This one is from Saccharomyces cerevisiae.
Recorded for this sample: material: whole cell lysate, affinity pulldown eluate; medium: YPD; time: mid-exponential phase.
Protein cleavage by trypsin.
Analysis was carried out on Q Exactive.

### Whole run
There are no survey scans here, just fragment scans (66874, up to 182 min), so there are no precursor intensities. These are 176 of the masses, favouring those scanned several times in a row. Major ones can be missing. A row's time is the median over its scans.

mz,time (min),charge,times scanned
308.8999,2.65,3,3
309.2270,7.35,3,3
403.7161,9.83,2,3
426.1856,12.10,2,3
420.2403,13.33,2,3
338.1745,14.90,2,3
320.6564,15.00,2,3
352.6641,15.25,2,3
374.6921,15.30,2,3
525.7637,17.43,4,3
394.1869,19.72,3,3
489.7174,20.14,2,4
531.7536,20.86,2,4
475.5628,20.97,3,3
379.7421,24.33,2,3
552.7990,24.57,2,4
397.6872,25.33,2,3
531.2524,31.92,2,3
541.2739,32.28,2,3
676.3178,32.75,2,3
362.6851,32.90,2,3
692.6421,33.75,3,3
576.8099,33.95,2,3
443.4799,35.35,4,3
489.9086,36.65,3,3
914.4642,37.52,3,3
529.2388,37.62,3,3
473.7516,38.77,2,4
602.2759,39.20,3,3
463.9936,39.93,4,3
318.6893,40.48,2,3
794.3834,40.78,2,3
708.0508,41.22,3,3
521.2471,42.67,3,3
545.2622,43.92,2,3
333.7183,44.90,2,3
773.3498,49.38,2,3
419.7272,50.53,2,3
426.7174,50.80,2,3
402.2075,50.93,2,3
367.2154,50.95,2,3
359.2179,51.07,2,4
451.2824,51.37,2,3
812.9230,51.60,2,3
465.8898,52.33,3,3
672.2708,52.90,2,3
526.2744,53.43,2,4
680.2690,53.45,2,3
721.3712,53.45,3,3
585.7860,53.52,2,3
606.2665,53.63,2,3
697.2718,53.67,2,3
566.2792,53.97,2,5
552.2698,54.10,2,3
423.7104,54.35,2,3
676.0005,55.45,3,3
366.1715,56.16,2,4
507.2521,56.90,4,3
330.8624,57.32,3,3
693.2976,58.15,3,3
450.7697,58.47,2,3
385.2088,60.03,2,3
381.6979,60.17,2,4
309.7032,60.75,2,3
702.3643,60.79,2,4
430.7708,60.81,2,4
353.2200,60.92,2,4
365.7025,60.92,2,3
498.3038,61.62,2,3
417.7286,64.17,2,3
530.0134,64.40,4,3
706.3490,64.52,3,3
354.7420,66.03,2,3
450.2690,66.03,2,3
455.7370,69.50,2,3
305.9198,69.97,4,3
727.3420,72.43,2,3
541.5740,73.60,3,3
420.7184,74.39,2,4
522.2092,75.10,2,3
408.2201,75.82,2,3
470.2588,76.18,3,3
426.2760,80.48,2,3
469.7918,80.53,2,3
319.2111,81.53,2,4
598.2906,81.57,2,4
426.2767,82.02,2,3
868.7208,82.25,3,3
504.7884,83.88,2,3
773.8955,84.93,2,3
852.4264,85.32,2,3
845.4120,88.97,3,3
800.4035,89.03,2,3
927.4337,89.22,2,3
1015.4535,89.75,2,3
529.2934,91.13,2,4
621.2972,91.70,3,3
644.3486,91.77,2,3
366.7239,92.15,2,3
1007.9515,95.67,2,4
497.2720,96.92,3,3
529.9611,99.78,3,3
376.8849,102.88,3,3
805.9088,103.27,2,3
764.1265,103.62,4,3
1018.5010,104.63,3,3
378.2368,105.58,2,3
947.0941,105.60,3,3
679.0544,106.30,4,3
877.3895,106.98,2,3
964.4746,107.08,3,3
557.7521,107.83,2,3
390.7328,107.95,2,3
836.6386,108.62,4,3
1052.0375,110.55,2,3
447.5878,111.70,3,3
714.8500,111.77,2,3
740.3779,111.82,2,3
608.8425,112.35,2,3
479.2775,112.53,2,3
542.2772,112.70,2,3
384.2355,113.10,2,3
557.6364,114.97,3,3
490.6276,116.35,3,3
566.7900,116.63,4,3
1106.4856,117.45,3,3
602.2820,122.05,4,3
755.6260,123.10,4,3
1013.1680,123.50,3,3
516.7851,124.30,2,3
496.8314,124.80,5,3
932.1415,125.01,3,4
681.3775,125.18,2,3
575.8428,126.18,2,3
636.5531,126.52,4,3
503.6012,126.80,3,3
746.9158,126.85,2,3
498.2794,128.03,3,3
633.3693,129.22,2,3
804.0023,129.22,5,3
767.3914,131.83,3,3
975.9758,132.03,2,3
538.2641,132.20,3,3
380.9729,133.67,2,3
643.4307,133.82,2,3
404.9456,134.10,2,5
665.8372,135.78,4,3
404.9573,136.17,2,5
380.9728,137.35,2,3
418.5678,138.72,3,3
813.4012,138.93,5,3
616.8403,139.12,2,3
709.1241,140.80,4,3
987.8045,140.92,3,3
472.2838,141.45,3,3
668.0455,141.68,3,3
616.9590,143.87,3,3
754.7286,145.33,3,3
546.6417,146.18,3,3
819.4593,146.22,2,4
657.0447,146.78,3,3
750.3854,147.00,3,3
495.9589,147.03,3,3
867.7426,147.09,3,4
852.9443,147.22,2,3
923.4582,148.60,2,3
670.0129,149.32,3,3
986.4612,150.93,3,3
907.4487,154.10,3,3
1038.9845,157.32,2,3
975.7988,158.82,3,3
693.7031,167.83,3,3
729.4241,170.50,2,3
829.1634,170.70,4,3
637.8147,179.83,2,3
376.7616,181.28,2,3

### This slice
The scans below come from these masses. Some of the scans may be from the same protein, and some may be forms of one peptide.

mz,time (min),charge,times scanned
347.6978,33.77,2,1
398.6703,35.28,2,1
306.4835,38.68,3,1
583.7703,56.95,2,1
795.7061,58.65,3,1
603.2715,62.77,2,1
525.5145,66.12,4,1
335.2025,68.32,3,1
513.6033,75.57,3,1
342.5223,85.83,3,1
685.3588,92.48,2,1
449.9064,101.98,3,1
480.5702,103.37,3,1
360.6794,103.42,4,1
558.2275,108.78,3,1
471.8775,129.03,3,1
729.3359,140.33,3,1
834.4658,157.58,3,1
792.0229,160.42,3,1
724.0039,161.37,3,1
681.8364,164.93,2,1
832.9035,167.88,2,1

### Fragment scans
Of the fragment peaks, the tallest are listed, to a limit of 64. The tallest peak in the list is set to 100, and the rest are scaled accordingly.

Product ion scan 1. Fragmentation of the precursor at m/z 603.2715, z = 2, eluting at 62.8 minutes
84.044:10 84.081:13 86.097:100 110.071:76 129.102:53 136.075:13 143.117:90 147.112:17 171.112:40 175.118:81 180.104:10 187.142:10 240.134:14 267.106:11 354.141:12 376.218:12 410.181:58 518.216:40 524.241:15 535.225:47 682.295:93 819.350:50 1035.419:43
Call: GLSEHFNMDR, firm
Protein: Serine palmitoyltransferase 1 (LCB1, P25045)
Peak labels:
86.097	imm. L/I
682.295	y5+
143.117	a2+
175.118	y1+
110.071	imm. H
410.181	y6++
819.350	y6+
535.225	y4+
1035.419	y8+
518.216	y8++
171.112	b2+
524.241	b5+
240.134	b3-H2O+
354.141	internal SEH
267.106	internal EH
84.044	imm. E-H2O

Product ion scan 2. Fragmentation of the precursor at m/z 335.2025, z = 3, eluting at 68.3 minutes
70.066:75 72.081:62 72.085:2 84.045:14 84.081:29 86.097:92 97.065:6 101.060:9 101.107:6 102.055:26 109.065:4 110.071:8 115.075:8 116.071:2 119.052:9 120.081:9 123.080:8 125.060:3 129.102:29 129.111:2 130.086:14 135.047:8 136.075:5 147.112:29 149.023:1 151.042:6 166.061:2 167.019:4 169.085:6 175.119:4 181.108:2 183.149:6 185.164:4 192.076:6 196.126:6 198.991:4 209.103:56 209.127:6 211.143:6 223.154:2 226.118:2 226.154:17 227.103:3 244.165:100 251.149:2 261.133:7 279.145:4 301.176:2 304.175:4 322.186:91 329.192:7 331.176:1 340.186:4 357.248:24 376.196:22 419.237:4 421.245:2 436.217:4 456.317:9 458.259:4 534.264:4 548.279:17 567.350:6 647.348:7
Call: AHIPEVLPK, firm
Protein: Serine palmitoyltransferase 1 (LCB1, P25045)
Peak labels:
244.165	y2+
86.097	imm. L/I
322.186	b3+
70.066	imm. P
72.081	imm. V
209.103	b2+
84.081	imm. K-NH3
147.112	y1+
129.102	y1-H2O+
102.055	imm. E
357.248	y3+
548.279	b5+
226.154	y2-H2O+
84.045	imm. E-H2O
130.086	y1-NH3+
456.317	y4+
110.071	imm. H
647.348	b6+
211.143	internal IP
183.149	internal IP-CO
567.350	y5-H2O+
101.107	imm. K
340.186	internal IPE
419.237	b4+
304.175	b3-H2O+
227.103	internal PE
181.108	a2+
223.154	internal HI-CO
251.149	internal HI

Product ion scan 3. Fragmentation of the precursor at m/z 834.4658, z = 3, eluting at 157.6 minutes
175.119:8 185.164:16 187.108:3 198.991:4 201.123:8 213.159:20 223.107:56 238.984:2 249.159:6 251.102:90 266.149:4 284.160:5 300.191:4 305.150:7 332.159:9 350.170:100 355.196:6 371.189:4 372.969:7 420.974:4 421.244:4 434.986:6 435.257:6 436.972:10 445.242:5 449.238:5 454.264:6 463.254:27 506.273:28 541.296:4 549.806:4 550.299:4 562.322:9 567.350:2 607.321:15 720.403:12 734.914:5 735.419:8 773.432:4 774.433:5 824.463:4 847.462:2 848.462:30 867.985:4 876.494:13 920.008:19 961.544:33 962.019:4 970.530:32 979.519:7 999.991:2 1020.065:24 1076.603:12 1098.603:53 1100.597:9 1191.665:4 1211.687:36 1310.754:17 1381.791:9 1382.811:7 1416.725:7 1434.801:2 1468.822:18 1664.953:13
Call: SYVIVTSSPVSAVLHLQLTPAYR, firm
Protein: Serine palmitoyltransferase 1 (LCB1, P25045)
Peak labels:
350.170	b3+
251.102	b2+
223.107	a2+
1098.603	y9+
1211.687	y10+
961.544	y8+
970.530	y18++
848.462	y7+
506.273	y4+
463.254	b4+
1020.065	y19++
213.159	internal VI
920.008	y17++
1468.822	y13+
1310.754	y11+
185.164	internal VI-CO
607.321	y5+
1664.953	y15+
876.494	y16++
1076.603	y20++
720.403	y6+
1381.791	y12+
332.159	b3-H2O+
562.322	b5+
201.123	internal VT
175.119	y1+
735.419	y13++ iso1
454.264	internal PVSAV
435.257	a4+
355.196	internal PVSA
284.160	internal SPV
734.914	y13++
445.242	b4-H2O+
962.019	y18-NH3++
549.806	y9++
266.149	internal SPV-H2O
541.296	y9-NH3++
824.463	y15-NH3++
867.985	y16-NH3++
371.189	internal SSPV
187.108	internal VS
567.350	internal PVSAVL

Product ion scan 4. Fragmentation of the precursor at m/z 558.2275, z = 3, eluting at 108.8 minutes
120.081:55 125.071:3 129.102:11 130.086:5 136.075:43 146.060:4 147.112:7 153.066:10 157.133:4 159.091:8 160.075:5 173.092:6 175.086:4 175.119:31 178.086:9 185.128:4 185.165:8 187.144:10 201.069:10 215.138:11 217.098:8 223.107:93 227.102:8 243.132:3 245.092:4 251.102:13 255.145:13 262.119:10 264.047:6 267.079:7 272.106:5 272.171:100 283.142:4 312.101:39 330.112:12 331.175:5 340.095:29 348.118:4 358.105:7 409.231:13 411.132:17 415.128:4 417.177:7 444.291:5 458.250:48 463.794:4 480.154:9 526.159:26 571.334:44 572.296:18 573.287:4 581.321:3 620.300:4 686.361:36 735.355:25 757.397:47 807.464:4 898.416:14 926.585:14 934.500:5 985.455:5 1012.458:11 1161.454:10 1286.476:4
Call: SYFNC[Methylthio]NYYYHPR, firm
Protein: Protein arginine N-methyltransferase 2 (RMT2, Q03305)
Peak labels:
272.171	y2+
223.107	a2+
120.081	imm. F
136.075	imm. Y
175.119	y1+
735.355	y5+
572.296	y4+
898.416	y6+
409.231	y3+
255.145	y2-NH3+
251.102	b2+
1012.458	y7+
262.119	internal FN
1161.454	y8+
264.047	internal NC[Methylthio]

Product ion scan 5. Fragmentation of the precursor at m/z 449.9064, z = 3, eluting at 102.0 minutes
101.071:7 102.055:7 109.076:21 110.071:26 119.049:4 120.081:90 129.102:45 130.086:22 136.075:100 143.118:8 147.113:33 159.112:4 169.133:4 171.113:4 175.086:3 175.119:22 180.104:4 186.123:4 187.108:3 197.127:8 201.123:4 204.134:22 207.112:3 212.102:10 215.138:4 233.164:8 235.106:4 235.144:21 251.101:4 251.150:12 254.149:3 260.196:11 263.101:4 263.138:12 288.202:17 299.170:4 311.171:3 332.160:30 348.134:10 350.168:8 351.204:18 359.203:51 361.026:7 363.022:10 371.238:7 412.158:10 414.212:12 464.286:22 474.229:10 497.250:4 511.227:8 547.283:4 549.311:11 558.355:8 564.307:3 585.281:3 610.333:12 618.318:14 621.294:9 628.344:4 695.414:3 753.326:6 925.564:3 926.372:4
Call: LHYITVFDPSR, firm
Protein: Vacuolar fusion protein CCZ1 (CCZ1, P38273)
Peak labels:
136.075	imm. Y
120.081	imm. F
359.203	y3+
110.071	imm. H
175.119	y1+
251.150	b2+
414.212	b3+
610.333	b5-H2O+
474.229	y4+
621.294	y5+
197.127	internal IT-H2O
180.104	y3++
263.101	internal FD
628.344	b5+
215.138	internal IT
201.123	internal TV
235.106	internal FD-CO

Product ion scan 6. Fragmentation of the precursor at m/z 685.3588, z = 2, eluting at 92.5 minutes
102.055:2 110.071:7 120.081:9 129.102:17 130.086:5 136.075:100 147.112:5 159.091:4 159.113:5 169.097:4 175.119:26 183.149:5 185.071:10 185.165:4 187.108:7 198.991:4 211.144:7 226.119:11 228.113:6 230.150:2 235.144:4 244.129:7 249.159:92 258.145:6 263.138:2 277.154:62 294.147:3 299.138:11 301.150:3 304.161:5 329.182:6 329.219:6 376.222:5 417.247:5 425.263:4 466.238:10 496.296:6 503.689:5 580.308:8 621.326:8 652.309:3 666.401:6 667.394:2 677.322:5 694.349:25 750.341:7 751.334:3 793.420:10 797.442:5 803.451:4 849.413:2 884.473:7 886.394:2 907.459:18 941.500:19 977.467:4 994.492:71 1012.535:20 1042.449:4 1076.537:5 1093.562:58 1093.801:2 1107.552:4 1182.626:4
Call: YLVSNVNYIER, firm
Protein: Vacuolar protein sorting-associated protein 9 (VPS9, P54787)
Peak labels:
136.075	imm. Y
249.159	a2+
994.492	y8+
277.154	b2+
1093.562	y9+
175.119	y1+
694.349	y5+
907.459	y7+
793.420	y6+
580.308	y4+
187.108	internal VS
417.247	y3+
677.322	y5-NH3+
1076.537	y9-NH3+
304.161	y2+
376.222	b3+
159.113	internal VS-CO
169.097	internal VS-H2O
977.467	y8-NH3+
301.150	internal VSN
102.055	imm. E

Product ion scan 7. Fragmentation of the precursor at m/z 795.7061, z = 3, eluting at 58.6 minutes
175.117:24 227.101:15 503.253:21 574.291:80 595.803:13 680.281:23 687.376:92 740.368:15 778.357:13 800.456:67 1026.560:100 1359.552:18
Call: [Gln->pyro-Glu]-QASEHDHKAEENPELLAAQER, good
Protein: RQC trigger complex subunit RQT4 (RQT4, P36119)
Peak labels:
1026.560	y9+
687.376	y6+
574.291	y5+
800.456	y7+
175.117	y1+
680.281	b12++
503.253	y4+
1359.552	b12+
227.101	internal PE

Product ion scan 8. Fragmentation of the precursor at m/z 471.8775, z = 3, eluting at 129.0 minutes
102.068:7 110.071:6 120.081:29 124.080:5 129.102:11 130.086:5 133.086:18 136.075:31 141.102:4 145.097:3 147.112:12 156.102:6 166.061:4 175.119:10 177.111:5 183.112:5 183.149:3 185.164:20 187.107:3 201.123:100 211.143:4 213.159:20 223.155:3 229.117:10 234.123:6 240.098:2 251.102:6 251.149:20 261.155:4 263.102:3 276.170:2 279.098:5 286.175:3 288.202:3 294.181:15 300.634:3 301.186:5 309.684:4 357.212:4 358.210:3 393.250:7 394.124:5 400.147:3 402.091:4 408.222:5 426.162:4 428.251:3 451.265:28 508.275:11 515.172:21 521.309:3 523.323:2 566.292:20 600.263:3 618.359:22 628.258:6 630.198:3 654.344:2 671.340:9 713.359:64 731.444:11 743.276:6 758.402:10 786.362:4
Call: LHC[Methylthio]DIDYDVFK, firm
Protein: Alpha-1,2 mannosyltransferase KTR1 (KTR1, P27810)
Peak labels:
136.075	imm. Y
120.081	imm. F
515.172	b4+
251.149	b2+
294.181	y2+
147.112	y1+
508.275	y4+
129.102	y1-H2O+
671.340	y5+
393.250	y3+
110.071	imm. H
628.258	b5+
743.276	b6+
130.086	y1-NH3+
394.124	internal DYD
786.362	y6+
402.091	internal HC[Methylthio]D
600.263	a5+
223.155	a2+
400.147	b3+
276.170	y2-H2O+
Probably co-isolated: TALALAISQELGPK, 3+, precursor 471.28. Ions: b3+ 286.175, y3+ 301.186, b4+ 357.212, y7+ 758.402

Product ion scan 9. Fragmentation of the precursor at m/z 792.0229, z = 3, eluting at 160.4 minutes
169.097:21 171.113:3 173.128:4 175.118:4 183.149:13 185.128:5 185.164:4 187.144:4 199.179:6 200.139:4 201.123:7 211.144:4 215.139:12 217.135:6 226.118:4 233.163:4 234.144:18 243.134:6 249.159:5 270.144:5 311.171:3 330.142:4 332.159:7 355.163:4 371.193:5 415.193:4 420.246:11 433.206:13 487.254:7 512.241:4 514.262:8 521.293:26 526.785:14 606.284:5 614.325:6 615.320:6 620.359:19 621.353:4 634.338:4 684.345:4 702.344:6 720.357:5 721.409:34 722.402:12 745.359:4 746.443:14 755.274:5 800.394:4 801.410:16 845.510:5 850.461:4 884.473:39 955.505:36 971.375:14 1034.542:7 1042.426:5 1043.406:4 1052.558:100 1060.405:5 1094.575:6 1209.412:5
Call: IGSNAYC[Methylthio]FSAC[Methylthio]LPAYTVTSVSK, firm
Protein: Serine palmitoyltransferase 1 (LCB1, P25045)
Peak labels:
1052.558	y10+
884.473	y8+
955.505	y9+
721.409	y7+
521.293	y5+
169.097	internal PA
620.359	y6+
234.144	y2+
971.375	b9-H2O+
526.785	y10++
183.149	internal LP-CO
433.206	internal PAYT
420.246	y4+
332.159	internal PAY
1034.542	y10-H2O+
201.123	internal TV
1042.426	b10-H2O+
755.274	b7+
1060.405	b10+
1209.412	b11+
606.284	b6+
1043.406	b10-NH3+
684.345	y13-H2O++
330.142	internal GSNA
355.163	b4-NH3+
173.128	internal TV-CO
211.144	internal LP
171.113	b2+

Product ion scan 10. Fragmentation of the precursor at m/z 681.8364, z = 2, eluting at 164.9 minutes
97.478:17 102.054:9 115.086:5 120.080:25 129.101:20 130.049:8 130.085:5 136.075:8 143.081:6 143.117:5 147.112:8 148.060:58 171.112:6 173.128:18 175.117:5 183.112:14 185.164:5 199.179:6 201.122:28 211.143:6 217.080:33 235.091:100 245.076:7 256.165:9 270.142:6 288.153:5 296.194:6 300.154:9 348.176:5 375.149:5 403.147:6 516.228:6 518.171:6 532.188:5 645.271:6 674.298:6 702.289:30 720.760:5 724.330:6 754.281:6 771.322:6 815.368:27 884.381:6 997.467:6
Call: IGPC[Methylthio]VDALLSLSE, firm
Protein: Vacuolar protein sorting-associated protein 9 (VPS9, P54787)
Peak labels:
235.091	y2+
148.060	y1+
217.080	y2-H2O+
702.289	b7+
201.122	internal LS
815.368	b8+
173.128	internal LS-CO
183.112	internal LS-H2O
300.154	internal DAL
102.054	imm. E
130.049	y1-H2O+
403.147	internal GPC[Methylthio]V
171.112	b2+
645.271	internal PC[Methylthio]VDAL
997.467	b10-H2O+
516.228	b5+
270.142	internal SLS-H2O
674.298	a7+
532.188	internal PC[Methylthio]VDA
288.153	internal SLS
348.176	y3+
143.117	a2+

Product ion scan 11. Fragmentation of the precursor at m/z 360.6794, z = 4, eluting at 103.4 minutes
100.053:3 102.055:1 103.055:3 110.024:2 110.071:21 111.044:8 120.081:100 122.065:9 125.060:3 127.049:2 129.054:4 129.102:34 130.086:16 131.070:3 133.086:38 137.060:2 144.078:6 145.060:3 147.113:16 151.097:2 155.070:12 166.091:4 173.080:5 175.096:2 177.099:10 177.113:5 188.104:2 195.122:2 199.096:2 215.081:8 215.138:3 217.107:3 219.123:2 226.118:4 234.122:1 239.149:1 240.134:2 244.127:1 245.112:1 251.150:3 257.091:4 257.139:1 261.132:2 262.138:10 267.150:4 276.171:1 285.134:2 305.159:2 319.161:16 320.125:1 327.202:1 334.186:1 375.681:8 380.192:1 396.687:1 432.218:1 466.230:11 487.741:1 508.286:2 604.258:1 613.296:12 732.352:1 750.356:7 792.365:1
Call: DGFKEIHFFGDK, firm
Protein: Phosphomannomutase (SEC53, P07283)
Peak labels:
120.081	imm. F
129.102	y1-H2O+
110.071	imm. H
319.161	y3+
147.113	y1+
130.086	y1-NH3+
613.296	y5+
466.230	y4+
262.138	y2+
375.681	y6++
750.356	y6+
251.150	internal IH
145.060	a2+
285.134	internal HF
508.286	internal KEIH
257.139	internal HF-CO
102.055	imm. E
732.352	y6-H2O+
487.741	b8++
276.171	internal FK
245.112	y2-NH3+
432.218	y7++
320.125	b3+
380.192	internal EIH
244.127	y2-H2O+

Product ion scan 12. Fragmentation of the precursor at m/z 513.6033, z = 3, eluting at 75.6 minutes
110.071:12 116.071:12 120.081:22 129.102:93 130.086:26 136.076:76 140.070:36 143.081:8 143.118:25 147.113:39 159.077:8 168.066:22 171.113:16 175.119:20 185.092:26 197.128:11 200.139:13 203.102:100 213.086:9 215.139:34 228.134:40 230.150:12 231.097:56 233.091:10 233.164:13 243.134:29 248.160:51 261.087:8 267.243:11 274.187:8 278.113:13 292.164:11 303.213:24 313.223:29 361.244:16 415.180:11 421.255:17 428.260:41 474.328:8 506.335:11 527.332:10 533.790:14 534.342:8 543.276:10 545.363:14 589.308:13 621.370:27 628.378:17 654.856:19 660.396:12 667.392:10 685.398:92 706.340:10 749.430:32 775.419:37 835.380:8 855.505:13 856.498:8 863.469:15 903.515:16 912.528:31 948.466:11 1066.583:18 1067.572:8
Call: TELEYKDDALITK, firm
Protein: Protein arginine N-methyltransferase 2 (RMT2, Q03305)
Peak labels:
203.102	a2+
129.102	y1-H2O+
136.076	imm. Y
231.097	b2+
248.160	y2+
147.113	y1+
775.419	y7+
130.086	y1-NH3+
654.856	y11++
1066.583	y9+
361.244	y3+
903.515	y8+
533.790	y9++
545.363	y5+
589.308	y10-H2O++
660.396	y6+
230.150	y2-H2O+
116.071	y2-NH3++
415.180	internal DDAL
213.086	b2-H2O+
474.328	y4+

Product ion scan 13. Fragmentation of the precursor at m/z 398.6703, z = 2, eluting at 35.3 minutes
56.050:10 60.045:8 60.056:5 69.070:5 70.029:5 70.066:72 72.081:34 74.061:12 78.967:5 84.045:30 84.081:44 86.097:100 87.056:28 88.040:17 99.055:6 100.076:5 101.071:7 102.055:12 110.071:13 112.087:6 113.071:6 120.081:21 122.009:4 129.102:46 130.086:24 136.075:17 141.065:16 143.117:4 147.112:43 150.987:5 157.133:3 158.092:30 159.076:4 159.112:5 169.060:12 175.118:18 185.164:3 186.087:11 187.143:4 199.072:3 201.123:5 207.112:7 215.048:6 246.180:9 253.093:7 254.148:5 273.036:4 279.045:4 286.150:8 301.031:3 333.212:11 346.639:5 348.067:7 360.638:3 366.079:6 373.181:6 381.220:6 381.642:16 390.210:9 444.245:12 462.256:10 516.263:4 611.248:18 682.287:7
Call: NAC[Methylthio]ESVK, firm
Protein: Serine palmitoyltransferase 1 (LCB1, P25045)
Peak labels:
129.102	y1-H2O+
84.081	imm. K-NH3
147.112	y1+
72.081	imm. V
158.092	a2+
84.045	imm. E-H2O
87.056	a1+
130.086	y1-NH3+
611.248	y5+
169.060	b2-NH3+
444.245	y4-H2O+
102.055	imm. E
186.087	b2+
333.212	y3+
462.256	y4+
246.180	y2+
60.045	imm. S
682.287	y6+
348.067	internal C[Methylthio]ES-H2O
366.079	internal C[Methylthio]ES

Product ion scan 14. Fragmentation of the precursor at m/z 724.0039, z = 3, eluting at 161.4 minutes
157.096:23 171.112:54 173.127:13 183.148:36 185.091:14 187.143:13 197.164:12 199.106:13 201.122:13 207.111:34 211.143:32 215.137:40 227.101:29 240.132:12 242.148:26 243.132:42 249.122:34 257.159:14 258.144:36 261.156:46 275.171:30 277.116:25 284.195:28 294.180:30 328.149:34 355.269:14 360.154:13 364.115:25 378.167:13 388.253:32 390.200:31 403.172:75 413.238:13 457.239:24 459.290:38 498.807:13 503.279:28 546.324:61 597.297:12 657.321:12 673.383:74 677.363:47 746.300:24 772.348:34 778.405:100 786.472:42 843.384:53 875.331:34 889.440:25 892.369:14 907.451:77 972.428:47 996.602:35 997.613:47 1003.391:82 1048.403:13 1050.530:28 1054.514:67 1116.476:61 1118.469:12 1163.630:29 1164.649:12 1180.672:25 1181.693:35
Call: KFGYTC[Methylthio]EQLFETMSALQK, firm
Protein: Serine palmitoyltransferase 1 (LCB1, P25045)
Peak labels:
778.405	y7+
1003.391	b8+
907.451	y8+
1054.514	y9+
546.324	y5+
1116.476	b9+
677.363	y6+
459.290	y4+
258.144	y2-NH3+
875.331	b7+
388.253	y3+
390.200	internal LFE
275.171	y2+
889.440	y8-H2O+
746.300	b6+
257.159	y2-H2O+
360.154	internal FET-H2O
378.167	internal FET
597.297	b5+

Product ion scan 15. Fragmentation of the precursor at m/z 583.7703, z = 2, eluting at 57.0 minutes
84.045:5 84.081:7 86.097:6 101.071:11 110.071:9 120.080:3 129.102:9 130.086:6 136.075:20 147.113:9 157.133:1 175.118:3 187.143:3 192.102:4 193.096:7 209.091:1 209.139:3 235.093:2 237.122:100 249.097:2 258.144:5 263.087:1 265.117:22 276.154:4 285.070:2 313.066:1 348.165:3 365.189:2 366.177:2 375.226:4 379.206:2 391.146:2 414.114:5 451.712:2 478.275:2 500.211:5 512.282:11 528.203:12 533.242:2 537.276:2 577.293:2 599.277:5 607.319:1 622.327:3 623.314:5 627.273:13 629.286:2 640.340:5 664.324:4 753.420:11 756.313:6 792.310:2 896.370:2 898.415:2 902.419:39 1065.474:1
Call: TYC[Methylthio]LQHVEK, firm
Protein: Phosphomannomutase (SEC53, P07283)
Peak labels:
237.122	a2+
902.419	y7+
265.117	b2+
136.075	imm. Y
528.203	internal C[Methylthio]LQH
753.420	y6+
512.282	y4+
101.071	imm. Q
147.113	y1+
110.071	imm. H
129.102	y1-H2O+
84.081	imm. K-NH3
130.086	y1-NH3+
86.097	imm. L/I
640.340	y5+
414.114	b3+
258.144	y2-H2O+
84.045	imm. E-H2O
623.314	y5-NH3+
375.226	y3+
276.154	y2+
622.327	y5-H2O+
348.165	internal HVE-H2O
533.242	y8++
391.146	internal C[Methylthio]LQ
451.712	y7++
366.177	internal HVE
285.070	internal YC[Methylthio]-CO
792.310	b6+
379.206	internal LQH
235.093	internal C[Methylthio]L-CO
478.275	internal LQHV
1065.474	y8+
313.066	internal YC[Methylthio]
263.087	internal C[Methylthio]L

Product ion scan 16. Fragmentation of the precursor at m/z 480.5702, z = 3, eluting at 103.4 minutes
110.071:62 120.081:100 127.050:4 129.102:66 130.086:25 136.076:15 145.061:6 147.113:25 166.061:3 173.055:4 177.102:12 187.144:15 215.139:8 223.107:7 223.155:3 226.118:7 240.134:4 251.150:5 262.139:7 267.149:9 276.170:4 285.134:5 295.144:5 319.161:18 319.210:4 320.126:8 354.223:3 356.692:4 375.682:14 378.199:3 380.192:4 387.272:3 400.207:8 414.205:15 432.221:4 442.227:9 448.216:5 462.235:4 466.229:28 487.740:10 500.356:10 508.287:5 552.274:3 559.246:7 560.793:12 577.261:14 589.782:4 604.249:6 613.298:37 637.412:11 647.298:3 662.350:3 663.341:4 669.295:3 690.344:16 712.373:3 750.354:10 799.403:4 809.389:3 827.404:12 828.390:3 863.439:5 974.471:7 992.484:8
The same neutral mass as scan 11, in a different charge state and at about the same time. Recurring here: scan 11's y1+, y2+, y3+, y4+, y5+, y6+, y6++ and y7++.
Call: DGFKEIHFFGDK, firm
Protein: Phosphomannomutase (SEC53, P07283)
Peak labels:
120.081	imm. F
129.102	y1-H2O+
110.071	imm. H
613.298	y5+
466.229	y4+
130.086	y1-NH3+
147.113	y1+
319.161	y3+
690.344	b6+
414.205	b7++
375.682	y6++
577.261	b5+
560.793	y9++
827.404	b7+
487.740	b8++
750.354	y6+
267.149	internal FF-CO
442.227	y11+++
320.126	b3+
992.484	y8+
974.471	b8+
559.246	b5-H2O+
262.139	y2+
145.061	a2+
508.287	internal KEIH
448.216	b4+
251.150	internal IH
295.144	internal FF
285.134	internal HF
863.439	y7+
799.403	a7+
462.235	internal GFKE
589.782	b10++
173.055	b2+
432.221	y7++
380.192	internal EIH
276.170	internal FK
662.350	a6+
809.389	b7-H2O+
223.155	internal IH-CO
647.298	b11++

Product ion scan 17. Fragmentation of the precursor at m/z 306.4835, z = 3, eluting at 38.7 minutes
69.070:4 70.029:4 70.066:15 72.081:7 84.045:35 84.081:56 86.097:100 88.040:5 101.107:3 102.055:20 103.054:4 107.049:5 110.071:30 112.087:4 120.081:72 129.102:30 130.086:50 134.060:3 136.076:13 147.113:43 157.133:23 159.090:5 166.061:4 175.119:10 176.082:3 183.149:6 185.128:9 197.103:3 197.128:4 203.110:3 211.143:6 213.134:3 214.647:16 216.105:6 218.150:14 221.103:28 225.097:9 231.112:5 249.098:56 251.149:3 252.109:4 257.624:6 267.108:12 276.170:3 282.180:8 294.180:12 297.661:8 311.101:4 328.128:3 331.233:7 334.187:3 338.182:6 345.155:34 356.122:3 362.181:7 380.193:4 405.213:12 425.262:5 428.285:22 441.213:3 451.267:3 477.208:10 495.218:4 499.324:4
Call: EHIDEFK, firm
Protein: UTP--glucose-1-phosphate uridylyltransferase (UGP1, P32861)
Peak labels:
86.097	imm. L/I
120.081	imm. F
84.081	imm. K-NH3
249.098	b2-H2O+
130.086	y1-NH3+
147.113	y1+
84.045	imm. E-H2O
129.102	y1-H2O+
110.071	imm. H
102.055	a1+
294.180	y2+
405.213	y3-H2O+
267.108	b2+
477.208	b4-H2O+
362.181	b3-H2O+
88.040	imm. D
495.218	b4+
380.193	b3+
276.170	y2-H2O+
134.060	b2++
203.110	y3-H2O++
101.107	imm. K
251.149	internal HI

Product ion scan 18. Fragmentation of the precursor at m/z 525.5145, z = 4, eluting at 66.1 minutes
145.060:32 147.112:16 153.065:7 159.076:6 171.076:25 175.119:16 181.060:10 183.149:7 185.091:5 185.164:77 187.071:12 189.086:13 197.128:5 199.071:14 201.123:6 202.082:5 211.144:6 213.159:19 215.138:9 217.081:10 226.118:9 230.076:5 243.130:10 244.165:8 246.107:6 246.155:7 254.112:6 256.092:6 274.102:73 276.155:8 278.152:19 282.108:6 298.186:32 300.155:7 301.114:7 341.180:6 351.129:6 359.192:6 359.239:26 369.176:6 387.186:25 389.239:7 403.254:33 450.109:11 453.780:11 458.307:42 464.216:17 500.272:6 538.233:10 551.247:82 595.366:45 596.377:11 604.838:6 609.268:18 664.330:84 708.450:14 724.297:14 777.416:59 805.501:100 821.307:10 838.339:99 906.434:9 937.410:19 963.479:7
Call: ESTDDNKTSNTTPLHVLAR, firm
Protein: Protein arginine N-methyltransferase 2 (RMT2, Q03305)
Peak labels:
805.501	y7+
595.366	y5+
458.307	y4+
403.254	y7++
298.186	y5++
359.239	y3+
175.119	y1+
199.071	b2-H2O+
708.450	y6+
189.086	a2+
453.780	y8++
217.081	b2+
246.155	y2+
300.155	internal TTP
604.838	y11++

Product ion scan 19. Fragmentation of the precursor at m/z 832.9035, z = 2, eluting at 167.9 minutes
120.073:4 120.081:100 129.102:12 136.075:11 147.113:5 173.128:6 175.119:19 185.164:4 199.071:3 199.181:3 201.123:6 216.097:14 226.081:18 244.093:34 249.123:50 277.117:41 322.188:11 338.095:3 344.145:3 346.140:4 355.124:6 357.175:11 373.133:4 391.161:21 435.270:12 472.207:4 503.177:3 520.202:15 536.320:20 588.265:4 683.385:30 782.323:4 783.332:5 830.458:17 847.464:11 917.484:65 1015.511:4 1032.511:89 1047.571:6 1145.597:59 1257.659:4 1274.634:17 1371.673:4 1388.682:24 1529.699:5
Call: FENELDSFFTLFR, firm
Protein: UTP--glucose-1-phosphate uridylyltransferase (UGP1, P32861)
Peak labels:
120.081	imm. F
1032.511	y8+
917.484	y7+
1145.597	y9+
249.123	a2+
277.117	b2+
244.093	internal EN
683.385	y5+
1388.682	y11+
391.161	b3+
536.320	y4+
175.119	y1+
226.081	internal EN-H2O
830.458	y6+
1274.634	y10+
520.202	b4+
216.097	internal EN-CO
435.270	y3+
357.175	internal NEL
322.188	y2+
355.124	internal ENE-H2O
373.133	internal ENE
503.177	b4-NH3+

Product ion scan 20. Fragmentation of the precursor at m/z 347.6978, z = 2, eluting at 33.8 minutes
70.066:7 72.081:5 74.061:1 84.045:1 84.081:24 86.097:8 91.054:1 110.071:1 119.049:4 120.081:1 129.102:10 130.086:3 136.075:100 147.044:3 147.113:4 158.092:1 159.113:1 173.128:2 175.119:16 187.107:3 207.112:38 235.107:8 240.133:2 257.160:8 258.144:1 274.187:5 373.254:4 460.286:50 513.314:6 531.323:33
Call: YAKGGAK, good
Protein: Ribosomal RNA-processing protein 9 (RRP9, Q06506)
Peak labels:
136.075	imm. Y
460.286	y5+
207.112	a2+
531.323	y6+
84.081	imm. K-NH3
129.102	y1-H2O+
235.107	b2+
257.160	y3-H2O+
147.113	y1+
130.086	y1-NH3+
258.144	y3-NH3+

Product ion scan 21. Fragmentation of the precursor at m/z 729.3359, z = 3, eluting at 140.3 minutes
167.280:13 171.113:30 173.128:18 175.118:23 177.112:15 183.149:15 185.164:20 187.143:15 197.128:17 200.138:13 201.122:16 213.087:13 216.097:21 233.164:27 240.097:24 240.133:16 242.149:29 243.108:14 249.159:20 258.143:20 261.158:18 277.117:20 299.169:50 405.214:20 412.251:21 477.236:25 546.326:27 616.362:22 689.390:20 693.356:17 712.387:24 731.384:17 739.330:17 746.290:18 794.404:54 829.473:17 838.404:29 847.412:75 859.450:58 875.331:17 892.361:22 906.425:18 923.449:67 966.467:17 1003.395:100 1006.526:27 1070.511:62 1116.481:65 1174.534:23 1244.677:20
Against scan 14, this peptide measures about 16.00 Da heavier. Recurring here: that scan's b6+, b7+, b8+, b9+ and y5+. Shifted by that mass: scan 14's y6+ to 693.356, y7+ to 794.404, y8+ to 923.449, y9+ to 1070.511.
Call: KFGYTC[Methylthio]EQLFETM[Oxidation]SALQK, good
Protein: Serine palmitoyltransferase 1 (LCB1, P25045)
Peak labels:
1003.395	b8+
923.449	y8+
1116.481	b9+
1070.511	y9+
859.450	y8-CH4SO+
794.404	y7+
546.326	y5+
258.143	y2-NH3+
906.425	y8-NH3+
746.290	b6+
875.331	b7+
693.356	y6+

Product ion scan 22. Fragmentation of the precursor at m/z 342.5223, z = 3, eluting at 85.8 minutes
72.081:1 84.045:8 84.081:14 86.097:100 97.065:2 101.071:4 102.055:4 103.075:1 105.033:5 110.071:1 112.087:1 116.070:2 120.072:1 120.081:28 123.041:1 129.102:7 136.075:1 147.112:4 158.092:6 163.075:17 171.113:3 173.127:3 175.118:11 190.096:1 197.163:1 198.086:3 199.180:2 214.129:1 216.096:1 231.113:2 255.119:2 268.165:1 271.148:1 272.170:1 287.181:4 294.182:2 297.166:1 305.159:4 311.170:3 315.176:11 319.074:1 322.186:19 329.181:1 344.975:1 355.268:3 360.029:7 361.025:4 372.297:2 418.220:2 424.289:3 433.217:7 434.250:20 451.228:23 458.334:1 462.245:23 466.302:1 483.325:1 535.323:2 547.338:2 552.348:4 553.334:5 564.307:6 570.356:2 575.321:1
Call: RGTFLEFR, firm
Protein: Phosphomannomutase (SEC53, P07283)
Peak labels:
86.097	imm. L/I
120.081	imm. F
451.228	y3+
462.245	b4+
434.250	a4+
322.186	y2+
175.118	y1+
315.176	b3+
84.045	imm. E-H2O
433.217	y3-H2O+
158.092	b3++
564.307	y4+
287.181	a3+
305.159	y2-NH3+
102.055	imm. E
214.129	b2+
297.166	b3-H2O+
112.087	imm. R-NH3

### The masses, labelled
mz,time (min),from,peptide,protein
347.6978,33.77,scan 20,YAKGGAK,RRP9
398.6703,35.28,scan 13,NAC[Methylthio]ESVK,LCB1
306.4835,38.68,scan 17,EHIDEFK,UGP1
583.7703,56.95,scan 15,TYC[Methylthio]LQHVEK,SEC53
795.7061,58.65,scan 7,[Gln->pyro-Glu]-QASEHDHKAEENPELLAAQER,RQT4
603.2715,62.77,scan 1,GLSEHFNMDR,LCB1
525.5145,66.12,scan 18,ESTDDNKTSNTTPLHVLAR,RMT2
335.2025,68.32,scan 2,AHIPEVLPK,LCB1
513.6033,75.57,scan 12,TELEYKDDALITK,RMT2
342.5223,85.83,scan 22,RGTFLEFR,SEC53
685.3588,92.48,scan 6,YLVSNVNYIER,VPS9
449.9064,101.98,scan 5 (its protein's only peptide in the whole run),LHYITVFDPSR,CCZ1 (rests on one peptide)
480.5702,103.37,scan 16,DGFKEIHFFGDK,SEC53
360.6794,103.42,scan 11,DGFKEIHFFGDK,SEC53
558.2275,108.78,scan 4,SYFNC[Methylthio]NYYYHPR,RMT2
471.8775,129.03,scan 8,LHC[Methylthio]DIDYDVFK,KTR1
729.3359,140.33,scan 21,KFGYTC[Methylthio]EQLFETM[Oxidation]SALQK,LCB1
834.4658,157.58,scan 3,SYVIVTSSPVSAVLHLQLTPAYR,LCB1
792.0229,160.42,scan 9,IGSNAYC[Methylthio]FSAC[Methylthio]LPAYTVTSVSK,LCB1
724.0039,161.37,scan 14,KFGYTC[Methylthio]EQLFETMSALQK,LCB1
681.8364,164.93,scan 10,IGPC[Methylthio]VDALLSLSE,VPS9
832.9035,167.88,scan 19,FENELDSFFTLFR,UGP1

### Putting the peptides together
- Scans 1, 2, 3, 9, 13, 14 and 21: 6 peptides of Serine palmitoyltransferase 1 (LCB1, P25045). These scans cover residues 2-10, 334-343, 377-398, 432-454, 457-474 and 540-546 of its 558 residues.
- Scans 4, 12 and 18: 3 peptides of Protein arginine N-methyltransferase 2 (RMT2, Q03305). These scans cover residues 59-77, 199-211 and 397-408 of its 412 residues.
- Scans 6 and 10: 2 peptides of Vacuolar protein sorting-associated protein 9 (VPS9, P54787). These scans cover residues 268-278 and 439-451 of its 451 residues.
- Scans 11, 15, 16 and 22: 3 peptides of Phosphomannomutase (SEC53, P07283). These scans cover residues 123-130 and 197-217 of its 254 residues.
- Scans 17 and 19: 2 peptides of UTP--glucose-1-phosphate uridylyltransferase (UGP1, P32861). These scans cover residues 48-60 and 302-308 of its 499 residues.